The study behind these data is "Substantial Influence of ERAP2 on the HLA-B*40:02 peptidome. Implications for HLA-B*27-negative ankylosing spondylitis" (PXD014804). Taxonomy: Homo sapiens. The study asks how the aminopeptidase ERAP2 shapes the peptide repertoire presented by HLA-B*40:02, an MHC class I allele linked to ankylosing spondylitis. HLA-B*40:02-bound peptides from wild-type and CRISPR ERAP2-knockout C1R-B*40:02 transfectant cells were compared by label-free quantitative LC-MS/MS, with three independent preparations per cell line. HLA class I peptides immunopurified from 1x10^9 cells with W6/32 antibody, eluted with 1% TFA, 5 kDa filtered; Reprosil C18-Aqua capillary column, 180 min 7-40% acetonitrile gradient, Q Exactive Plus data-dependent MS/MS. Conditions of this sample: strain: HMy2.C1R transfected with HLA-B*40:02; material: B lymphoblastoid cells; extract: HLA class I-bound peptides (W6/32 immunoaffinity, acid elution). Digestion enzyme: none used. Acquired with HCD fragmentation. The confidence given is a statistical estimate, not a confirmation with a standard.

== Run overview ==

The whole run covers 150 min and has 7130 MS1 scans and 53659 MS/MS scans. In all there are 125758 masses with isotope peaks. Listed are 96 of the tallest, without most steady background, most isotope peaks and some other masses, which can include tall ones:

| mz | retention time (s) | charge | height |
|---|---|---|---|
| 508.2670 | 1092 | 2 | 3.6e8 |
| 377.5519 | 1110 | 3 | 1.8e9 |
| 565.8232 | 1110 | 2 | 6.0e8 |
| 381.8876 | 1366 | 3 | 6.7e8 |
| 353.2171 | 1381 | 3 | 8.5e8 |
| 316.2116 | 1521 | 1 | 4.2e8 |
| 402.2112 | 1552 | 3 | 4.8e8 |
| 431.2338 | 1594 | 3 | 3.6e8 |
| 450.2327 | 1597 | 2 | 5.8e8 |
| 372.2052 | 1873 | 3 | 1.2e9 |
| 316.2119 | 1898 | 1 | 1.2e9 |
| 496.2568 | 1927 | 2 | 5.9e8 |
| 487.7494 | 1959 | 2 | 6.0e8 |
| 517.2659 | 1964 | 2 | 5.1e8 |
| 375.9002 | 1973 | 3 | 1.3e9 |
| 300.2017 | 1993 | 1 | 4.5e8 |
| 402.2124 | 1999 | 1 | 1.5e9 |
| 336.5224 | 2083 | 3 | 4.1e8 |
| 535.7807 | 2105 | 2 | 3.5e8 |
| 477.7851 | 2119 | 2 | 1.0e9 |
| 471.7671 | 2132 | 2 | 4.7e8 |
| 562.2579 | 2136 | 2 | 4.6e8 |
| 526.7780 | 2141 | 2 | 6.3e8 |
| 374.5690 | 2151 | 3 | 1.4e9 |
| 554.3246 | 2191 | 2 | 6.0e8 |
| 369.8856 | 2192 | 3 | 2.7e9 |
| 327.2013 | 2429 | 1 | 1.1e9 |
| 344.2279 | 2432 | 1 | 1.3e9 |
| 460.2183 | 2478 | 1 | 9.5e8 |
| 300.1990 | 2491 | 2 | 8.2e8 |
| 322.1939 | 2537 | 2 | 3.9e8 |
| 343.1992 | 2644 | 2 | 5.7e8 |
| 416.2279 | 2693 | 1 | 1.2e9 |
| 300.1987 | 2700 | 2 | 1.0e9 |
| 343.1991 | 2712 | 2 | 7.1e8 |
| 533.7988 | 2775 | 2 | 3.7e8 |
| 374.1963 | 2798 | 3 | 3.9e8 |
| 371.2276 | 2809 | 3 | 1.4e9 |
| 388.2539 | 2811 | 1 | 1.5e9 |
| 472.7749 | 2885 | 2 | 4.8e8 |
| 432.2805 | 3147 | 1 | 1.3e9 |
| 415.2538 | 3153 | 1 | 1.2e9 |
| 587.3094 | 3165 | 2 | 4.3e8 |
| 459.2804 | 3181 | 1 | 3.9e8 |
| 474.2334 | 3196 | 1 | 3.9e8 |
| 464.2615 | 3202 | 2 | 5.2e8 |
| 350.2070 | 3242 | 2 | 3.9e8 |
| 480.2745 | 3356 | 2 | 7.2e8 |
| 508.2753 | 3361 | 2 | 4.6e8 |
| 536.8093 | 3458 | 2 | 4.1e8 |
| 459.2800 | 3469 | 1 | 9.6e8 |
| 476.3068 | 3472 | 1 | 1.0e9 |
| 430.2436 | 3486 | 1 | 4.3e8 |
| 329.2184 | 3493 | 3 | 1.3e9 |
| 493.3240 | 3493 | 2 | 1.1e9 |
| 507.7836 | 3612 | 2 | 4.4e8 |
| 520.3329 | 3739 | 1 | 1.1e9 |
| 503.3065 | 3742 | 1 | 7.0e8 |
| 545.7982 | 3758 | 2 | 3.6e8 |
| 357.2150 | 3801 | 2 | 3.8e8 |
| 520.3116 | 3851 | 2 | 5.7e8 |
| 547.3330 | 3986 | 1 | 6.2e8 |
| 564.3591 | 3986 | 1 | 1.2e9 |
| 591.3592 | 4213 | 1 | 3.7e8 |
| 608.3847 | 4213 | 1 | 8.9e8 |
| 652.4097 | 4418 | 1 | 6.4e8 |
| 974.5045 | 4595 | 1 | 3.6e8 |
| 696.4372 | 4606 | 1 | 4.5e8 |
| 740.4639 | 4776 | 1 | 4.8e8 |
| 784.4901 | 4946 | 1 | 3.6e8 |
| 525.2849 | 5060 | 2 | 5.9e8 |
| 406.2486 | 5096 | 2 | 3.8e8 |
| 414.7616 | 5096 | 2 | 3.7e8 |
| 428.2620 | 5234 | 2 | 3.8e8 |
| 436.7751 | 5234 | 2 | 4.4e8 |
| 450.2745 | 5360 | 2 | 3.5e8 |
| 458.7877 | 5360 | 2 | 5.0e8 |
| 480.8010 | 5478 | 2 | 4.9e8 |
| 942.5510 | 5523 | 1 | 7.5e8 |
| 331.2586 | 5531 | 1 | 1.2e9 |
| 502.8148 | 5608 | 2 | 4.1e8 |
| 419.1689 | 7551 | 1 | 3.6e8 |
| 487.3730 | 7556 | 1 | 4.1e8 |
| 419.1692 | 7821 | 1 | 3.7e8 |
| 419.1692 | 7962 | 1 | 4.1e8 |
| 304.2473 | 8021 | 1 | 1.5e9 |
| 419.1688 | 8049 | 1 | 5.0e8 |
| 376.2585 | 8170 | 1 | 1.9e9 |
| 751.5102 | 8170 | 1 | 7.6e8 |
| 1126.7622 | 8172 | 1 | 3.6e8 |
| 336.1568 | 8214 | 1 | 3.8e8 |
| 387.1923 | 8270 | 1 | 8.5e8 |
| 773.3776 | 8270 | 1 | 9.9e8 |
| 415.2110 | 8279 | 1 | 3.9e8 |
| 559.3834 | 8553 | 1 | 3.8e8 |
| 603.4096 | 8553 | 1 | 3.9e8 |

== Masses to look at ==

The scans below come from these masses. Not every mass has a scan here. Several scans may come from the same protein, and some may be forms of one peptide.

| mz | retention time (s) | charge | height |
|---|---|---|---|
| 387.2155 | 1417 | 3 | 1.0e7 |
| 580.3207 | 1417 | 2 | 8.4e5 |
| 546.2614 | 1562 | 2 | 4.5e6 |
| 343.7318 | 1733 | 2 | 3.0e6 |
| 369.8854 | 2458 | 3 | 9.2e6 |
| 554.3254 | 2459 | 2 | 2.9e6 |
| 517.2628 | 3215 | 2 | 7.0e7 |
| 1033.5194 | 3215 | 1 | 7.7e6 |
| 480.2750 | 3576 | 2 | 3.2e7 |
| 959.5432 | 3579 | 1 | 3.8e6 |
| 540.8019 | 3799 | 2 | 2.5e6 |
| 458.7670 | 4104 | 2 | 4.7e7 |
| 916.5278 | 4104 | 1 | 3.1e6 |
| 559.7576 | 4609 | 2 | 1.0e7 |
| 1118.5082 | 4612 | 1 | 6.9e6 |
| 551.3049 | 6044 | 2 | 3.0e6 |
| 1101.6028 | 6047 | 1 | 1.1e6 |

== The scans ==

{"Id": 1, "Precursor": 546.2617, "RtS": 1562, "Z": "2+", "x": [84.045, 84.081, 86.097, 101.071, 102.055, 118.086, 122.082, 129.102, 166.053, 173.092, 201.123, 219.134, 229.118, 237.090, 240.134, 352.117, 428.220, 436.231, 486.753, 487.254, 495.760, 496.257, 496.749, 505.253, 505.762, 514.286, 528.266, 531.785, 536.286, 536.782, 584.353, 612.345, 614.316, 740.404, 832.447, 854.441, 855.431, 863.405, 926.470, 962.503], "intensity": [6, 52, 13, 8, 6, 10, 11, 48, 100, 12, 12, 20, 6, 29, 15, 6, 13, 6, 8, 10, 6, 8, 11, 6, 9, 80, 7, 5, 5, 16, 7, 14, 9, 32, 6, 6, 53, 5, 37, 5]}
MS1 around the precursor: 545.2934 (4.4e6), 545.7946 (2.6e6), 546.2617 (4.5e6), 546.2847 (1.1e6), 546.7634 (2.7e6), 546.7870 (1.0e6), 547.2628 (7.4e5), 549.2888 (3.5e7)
Suggested sequence: VERNLQDAM[+15.9949] (almost certain, 99%)
Fragment annotation:
ion	m/z
Imm-E-18	84.045
Imm-L/I	86.097
Imm-Q	101.071
Imm-E	102.055
y1	166.053
y2-64	173.092
a2	201.123
b2	229.118
y2	237.090
y3	352.117
b7^2+	428.220
a5	584.353
b5	612.345
b6	740.404
b7	855.431
y7	863.405
b8	926.470

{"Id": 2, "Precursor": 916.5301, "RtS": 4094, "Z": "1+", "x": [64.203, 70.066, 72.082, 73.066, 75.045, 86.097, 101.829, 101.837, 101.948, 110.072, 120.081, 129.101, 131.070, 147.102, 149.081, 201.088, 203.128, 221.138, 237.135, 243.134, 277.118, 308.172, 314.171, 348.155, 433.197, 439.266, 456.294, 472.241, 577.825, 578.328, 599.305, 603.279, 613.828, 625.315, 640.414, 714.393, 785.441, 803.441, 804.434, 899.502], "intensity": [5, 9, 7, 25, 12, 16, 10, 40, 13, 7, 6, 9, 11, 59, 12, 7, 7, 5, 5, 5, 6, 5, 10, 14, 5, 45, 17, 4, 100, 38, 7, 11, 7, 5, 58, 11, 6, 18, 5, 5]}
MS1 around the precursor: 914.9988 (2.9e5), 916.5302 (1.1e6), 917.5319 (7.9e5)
Suggested sequence: FEAIPRAL (almost certain, 99%)
Fragment annotation:
ion	m/z
Imm-P	70.066
Imm-L/I	86.097
Imm-F	120.081
b2	277.118
internal EAI	314.171
b3	348.155
y4-17	439.266
y4	456.294
y6	640.414
b6	714.393
p-17	899.502

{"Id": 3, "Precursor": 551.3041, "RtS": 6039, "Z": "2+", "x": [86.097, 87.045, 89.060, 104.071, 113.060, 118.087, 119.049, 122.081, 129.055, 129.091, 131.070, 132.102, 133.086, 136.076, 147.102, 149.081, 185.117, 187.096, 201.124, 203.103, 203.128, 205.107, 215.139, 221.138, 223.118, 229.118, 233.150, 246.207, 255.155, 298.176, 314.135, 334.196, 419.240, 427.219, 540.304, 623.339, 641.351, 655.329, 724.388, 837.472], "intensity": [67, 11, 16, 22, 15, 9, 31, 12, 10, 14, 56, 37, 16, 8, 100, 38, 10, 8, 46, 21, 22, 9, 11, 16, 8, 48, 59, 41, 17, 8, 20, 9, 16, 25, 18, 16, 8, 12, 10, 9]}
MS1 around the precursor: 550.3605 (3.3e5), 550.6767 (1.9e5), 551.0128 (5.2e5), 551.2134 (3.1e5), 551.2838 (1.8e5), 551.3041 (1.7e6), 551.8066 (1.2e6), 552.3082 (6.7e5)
Suggested sequence: VEPTDLLTTL (almost certain, 98%)
Fragment annotation:
ion	m/z
Imm-L/I	86.097
y1	132.102
a2	201.124
y2-18	215.139
b2	229.118
y2	233.150
a3	298.176
internal PTD	314.135
y3	334.196
b4	427.219
internal PTDLL	540.304
internal PTDLLT	641.351
b6	655.329

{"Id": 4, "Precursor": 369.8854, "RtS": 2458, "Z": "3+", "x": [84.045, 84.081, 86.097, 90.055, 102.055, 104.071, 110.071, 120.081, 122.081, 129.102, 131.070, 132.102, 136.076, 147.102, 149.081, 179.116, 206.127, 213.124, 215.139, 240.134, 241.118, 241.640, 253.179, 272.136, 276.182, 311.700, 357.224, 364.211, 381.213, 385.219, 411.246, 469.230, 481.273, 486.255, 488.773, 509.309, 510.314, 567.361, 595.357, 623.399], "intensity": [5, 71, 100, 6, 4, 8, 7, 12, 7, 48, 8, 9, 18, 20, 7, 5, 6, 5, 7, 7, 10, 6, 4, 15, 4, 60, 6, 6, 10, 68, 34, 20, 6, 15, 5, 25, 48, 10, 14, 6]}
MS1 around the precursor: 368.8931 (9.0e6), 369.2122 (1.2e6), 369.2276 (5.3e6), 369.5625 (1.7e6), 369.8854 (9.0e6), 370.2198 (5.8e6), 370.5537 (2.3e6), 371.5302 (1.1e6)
Suggested sequence: KEIDIKKYA (almost certain, 99%)
Fragment annotation:
ion	m/z
Imm-E-18	84.045
Imm-K-17	84.081
Imm-L/I	86.097
y1	90.055
Imm-E	102.055
Imm-Y	136.076
b2-18	240.134
b2-17	241.118
y5^2+	311.700
p-17^3+	364.211
y3	381.213
b4-17	469.230
y8-18^2+	481.273
b4	486.255
y4	509.309
Probably mixed in: RDIPIVHRV (3+, m/z 368.89): b2 272.136, b3 385.219, y3 411.246, y4 510.314, b5 595.357, y5 623.399

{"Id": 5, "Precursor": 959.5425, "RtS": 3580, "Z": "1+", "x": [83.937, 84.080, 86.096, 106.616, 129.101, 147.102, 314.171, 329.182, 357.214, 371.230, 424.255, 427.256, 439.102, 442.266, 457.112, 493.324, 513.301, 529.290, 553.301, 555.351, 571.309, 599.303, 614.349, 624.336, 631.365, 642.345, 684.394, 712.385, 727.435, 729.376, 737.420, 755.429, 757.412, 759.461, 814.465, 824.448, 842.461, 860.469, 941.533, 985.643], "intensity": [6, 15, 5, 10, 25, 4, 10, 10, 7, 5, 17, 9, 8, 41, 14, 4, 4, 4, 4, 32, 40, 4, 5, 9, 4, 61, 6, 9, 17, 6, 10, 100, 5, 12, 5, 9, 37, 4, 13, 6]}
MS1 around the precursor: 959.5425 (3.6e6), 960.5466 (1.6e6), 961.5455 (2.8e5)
Suggested sequence: AEKLEALSV (almost certain, 99%)
Fragment annotation:
ion	m/z
Imm-K-17	84.080
Imm-L/I	86.096
internal LEA	314.171
b3	329.182
y4-18	371.230
b4-18	424.255
internal LEAL	427.256
b4	442.266
b5-18	553.301
b5	571.309
a6	614.349
b6-18	624.336
y6	631.365
b6	642.345
a7	727.435
b7-18	737.420
b7	755.429
y7	759.461
a8	814.465
b8-18	824.448
b8	842.461
p-18	941.533

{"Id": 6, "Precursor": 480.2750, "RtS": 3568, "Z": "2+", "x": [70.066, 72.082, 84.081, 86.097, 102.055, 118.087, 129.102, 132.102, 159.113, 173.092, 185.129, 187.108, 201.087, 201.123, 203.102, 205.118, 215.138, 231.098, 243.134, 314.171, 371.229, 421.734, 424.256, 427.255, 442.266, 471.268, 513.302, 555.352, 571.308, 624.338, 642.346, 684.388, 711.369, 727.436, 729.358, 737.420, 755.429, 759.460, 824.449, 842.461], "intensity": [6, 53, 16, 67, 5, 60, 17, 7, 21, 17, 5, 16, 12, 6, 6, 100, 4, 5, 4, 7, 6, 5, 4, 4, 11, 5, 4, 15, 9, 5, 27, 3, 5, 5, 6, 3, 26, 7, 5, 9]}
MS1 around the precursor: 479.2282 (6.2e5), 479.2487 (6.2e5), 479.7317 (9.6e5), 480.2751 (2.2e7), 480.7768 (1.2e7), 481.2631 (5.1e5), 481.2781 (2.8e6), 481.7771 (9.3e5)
Same neutral mass as scan 5, in a different charge state and at about the same time. Recurring here: scan 5's b4, b5, b6, b7, b8 and y7.
Suggested sequence: AEKLEALSV (almost certain, 99%)
Fragment annotation:
ion	m/z
Imm-V	72.082
Imm-K-17	84.081
Imm-L/I	86.097
Imm-E	102.055
y1	118.087
a2	173.092
internal AL	185.129
y2-18	187.108
b2	201.087
internal LS	201.123
y2	205.118
internal LE-28	215.138
internal LE	243.134
internal LEA	314.171
y4-18	371.229
b8^2+	421.734
b4-18	424.256
internal LEAL	427.255
b4	442.266
p-18^2+	471.268
b5	571.308
b6-18	624.338
b6	642.346
a7	727.436
b7-18	737.420
b7	755.429
y7	759.460
b8-18	824.449
b8	842.461

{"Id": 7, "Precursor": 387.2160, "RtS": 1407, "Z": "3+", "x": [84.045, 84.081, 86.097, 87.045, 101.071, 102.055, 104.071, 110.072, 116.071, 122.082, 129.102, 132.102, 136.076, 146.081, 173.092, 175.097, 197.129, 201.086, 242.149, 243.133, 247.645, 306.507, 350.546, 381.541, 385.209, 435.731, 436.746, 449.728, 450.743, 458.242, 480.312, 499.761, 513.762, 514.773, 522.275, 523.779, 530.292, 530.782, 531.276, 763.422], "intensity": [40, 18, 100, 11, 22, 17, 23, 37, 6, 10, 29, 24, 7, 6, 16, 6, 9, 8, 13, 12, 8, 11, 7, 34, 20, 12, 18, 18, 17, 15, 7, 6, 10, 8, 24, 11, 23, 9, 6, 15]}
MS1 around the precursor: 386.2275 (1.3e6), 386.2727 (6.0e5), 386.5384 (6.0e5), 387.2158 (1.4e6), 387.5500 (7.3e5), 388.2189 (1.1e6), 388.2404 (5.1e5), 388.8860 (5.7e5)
Suggested sequence: VERHIQHQL (almost certain, 99%)
Fragment annotation:
ion	m/z
Imm-E-18	84.045
Imm-L/I	86.097
Imm-Q	101.071
Imm-E	102.055
Imm-H	110.072
y1	132.102
y2-18	242.149
y2-17	243.133
p-17^3+	381.541
b7^2+	450.743
b8^2+	514.773
b4	522.275
y8^2+	530.782
b6	763.422

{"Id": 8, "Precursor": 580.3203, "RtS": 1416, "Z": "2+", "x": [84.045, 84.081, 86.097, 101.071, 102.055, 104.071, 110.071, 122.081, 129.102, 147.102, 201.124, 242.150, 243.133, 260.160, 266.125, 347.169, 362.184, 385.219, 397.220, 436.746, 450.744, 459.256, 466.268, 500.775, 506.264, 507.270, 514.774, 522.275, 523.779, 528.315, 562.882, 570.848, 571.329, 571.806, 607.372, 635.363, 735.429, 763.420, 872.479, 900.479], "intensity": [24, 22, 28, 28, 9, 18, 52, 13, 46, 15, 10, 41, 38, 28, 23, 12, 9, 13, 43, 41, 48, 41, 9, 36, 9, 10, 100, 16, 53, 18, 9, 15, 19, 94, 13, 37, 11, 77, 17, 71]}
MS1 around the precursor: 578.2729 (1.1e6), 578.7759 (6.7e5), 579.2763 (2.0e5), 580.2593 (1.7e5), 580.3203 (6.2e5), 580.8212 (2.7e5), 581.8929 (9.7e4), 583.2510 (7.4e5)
Same neutral mass as scan 7, in a different charge state and at about the same time. Recurring here: that scan's b4, b6, b7^2+ and b8^2+.
Suggested sequence: VERHIQHQL (almost certain, 99%)
Fragment annotation:
ion	m/z
Imm-E-18	84.045
Imm-L/I	86.097
Imm-Q	101.071
Imm-E	102.055
Imm-H	110.071
a2	201.124
y2-18	242.150
y2-17	243.133
y2	260.160
internal QH	266.125
b3	385.219
y3	397.220
b7^2+	450.744
y7^2+	466.268
b8-17^2+	506.264
y4-18	507.270
b8^2+	514.774
b4	522.275
p-17^2+	571.806
a5	607.372
b5	635.363
a6	735.429
b6	763.420
a7	872.479
b7	900.479

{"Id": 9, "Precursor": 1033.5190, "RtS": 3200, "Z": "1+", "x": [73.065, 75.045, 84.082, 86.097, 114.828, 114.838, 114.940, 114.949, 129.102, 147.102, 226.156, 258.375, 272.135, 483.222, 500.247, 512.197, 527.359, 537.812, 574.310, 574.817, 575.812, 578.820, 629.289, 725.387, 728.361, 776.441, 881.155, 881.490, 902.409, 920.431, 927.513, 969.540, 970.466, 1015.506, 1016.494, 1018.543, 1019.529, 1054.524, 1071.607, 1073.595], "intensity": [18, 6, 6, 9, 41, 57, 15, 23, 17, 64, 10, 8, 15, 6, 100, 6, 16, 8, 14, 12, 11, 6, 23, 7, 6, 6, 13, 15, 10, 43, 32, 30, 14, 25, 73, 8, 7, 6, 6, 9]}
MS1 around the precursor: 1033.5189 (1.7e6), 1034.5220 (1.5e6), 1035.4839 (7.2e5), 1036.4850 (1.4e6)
Suggested sequence: RDIDEVSSL (almost certain, 98%)
Fragment annotation:
ion	m/z
Imm-L/I	86.097
b2	272.135
b4-17	483.222
b4	500.247
b5	629.289
b6	728.361
p-18	1015.506
p-17	1016.494

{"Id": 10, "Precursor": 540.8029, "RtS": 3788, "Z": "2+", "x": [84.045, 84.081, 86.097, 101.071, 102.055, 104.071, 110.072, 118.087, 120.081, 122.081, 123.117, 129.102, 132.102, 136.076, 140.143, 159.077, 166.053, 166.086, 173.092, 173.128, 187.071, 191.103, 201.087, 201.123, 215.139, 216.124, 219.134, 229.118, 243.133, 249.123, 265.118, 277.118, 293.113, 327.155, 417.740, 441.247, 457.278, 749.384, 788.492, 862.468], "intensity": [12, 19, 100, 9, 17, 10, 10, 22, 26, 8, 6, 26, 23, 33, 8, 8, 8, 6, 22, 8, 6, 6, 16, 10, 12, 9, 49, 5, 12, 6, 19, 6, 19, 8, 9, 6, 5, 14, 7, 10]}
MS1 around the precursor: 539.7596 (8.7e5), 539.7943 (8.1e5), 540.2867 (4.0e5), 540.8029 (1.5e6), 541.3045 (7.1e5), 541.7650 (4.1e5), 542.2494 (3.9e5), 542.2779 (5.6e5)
Suggested sequence: YELKNTITV (almost certain, 99%)
Fragment annotation:
ion	m/z
Imm-E-18	84.045
Imm-K-17	84.081
Imm-L/I	86.097
Imm-E	102.055
y1	118.087
Imm-Y	136.076
y2-18	201.123
internal TI	215.139
y2	219.134
internal EL	243.133
a2	265.118
b2	293.113
internal LKNT	457.278
b6	749.384
y7	788.492
b7	862.468

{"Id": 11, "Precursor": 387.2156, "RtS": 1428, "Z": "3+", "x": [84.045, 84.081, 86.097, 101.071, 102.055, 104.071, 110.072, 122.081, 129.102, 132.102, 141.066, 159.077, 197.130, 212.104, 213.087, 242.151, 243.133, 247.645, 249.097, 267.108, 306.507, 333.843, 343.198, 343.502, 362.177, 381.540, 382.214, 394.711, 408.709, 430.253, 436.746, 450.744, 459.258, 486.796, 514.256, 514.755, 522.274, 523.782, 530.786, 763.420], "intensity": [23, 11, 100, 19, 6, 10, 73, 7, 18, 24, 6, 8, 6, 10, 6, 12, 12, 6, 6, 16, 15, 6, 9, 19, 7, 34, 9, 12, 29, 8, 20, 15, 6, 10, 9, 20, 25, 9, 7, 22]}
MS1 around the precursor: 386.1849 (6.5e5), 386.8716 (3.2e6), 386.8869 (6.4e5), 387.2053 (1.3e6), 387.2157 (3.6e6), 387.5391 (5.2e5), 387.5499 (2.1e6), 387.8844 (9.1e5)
The same neutral mass as scan 8, at another charge and at about the same time. Shared peaks include scan 8's b4, b6 and b7^2+.
Suggested sequence: VERHIQHQL (almost certain, 99%)
Fragment annotation:
ion	m/z
Imm-E-18	84.045
Imm-L/I	86.097
Imm-Q	101.071
Imm-E	102.055
Imm-H	110.072
y1	132.102
y2-18	242.151
y2-17	243.133
p-17^3+	381.540
b6^2+	382.214
b7^2+	450.744
b4	522.274
y8^2+	530.786
b6	763.420

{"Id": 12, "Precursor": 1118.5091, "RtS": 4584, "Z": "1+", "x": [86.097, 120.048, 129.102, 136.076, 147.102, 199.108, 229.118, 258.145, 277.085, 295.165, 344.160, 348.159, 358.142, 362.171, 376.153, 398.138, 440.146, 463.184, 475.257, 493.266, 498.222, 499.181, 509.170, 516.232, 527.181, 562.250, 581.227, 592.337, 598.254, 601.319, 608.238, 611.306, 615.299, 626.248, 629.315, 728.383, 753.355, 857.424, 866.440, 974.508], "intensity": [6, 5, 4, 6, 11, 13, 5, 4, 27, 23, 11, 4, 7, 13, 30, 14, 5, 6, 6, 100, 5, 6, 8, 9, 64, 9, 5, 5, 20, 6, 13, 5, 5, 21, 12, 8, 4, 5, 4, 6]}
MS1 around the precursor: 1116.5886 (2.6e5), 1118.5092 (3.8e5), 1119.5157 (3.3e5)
Suggested sequence: SYM[+15.9949]EVPTYL (almost certain, 99%)
Fragment annotation:
ion	m/z
Imm-L/I	86.097
Imm-Y	136.076
internal PT	199.108
internal EV	229.118
internal M[+15.9949]E	277.085
y2	295.165
internal PTY-18	344.160
internal M[+15.9949]EV-18	358.142
internal PTY	362.171
internal M[+15.9949]EV	376.153
b3	398.138
internal YM[+15.9949]E	440.146
b4-64	463.184
y4-18	475.257
y4	493.266
b4-18	509.170
b4	527.181
b5-64	562.250
y5	592.337
a5	598.254
b5-18	608.238
b5	626.248

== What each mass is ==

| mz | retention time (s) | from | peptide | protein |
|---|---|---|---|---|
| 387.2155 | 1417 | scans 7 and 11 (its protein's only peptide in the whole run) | VERHIQHQL | KANSL1 (rests on one peptide) |
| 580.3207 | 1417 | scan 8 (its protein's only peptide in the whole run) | VERHIQHQL | KANSL1 (rests on one peptide) |
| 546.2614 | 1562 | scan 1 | VERNLQDAM[+15.9949] | CCT3 |
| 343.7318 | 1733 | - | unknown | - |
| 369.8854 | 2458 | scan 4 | KEIDIKKYA | CCT3 |
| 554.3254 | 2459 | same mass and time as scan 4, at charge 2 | KEIDIKKYA | CCT3 |
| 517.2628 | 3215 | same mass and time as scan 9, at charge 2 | RDIDEVSSL | CCT8 |
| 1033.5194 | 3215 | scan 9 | RDIDEVSSL | CCT8 |
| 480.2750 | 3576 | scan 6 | AEKLEALSV | RANBP1 |
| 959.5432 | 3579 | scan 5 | AEKLEALSV | RANBP1 |
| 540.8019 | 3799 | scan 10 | YELKNTITV | PNPLA2 |
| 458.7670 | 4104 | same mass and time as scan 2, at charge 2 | FEAIPRAL | CCT8 |
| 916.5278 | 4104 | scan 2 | FEAIPRAL | CCT8 |
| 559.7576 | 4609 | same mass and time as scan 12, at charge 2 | SYM[+15.9949]EVPTYL | LAPTM5 |
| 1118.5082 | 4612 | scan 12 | SYM[+15.9949]EVPTYL | LAPTM5 |
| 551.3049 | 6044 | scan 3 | VEPTDLLTTL | PNPLA2 |
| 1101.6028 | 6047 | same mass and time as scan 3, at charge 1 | VEPTDLLTTL | PNPLA2 |

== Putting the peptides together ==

- Scans 1 and 4: 2 peptides of T-complex protein 1 subunit gamma (CCT3, P49368). These scans cover residues 191-199 and 387-395 of its 545 residues.
- Scans 2 and 9: 2 peptides of T-complex protein 1 subunit theta (CCT8, P50990). These scans cover residues 155-163 and 445-452 of its 548 residues.
- Scans 3 and 10: 2 peptides of Patatin-like phospholipase domain-containing protein 2 (PNPLA2, Q96AD5). These scans cover residues 176-184 and 313-322 of its 504 residues.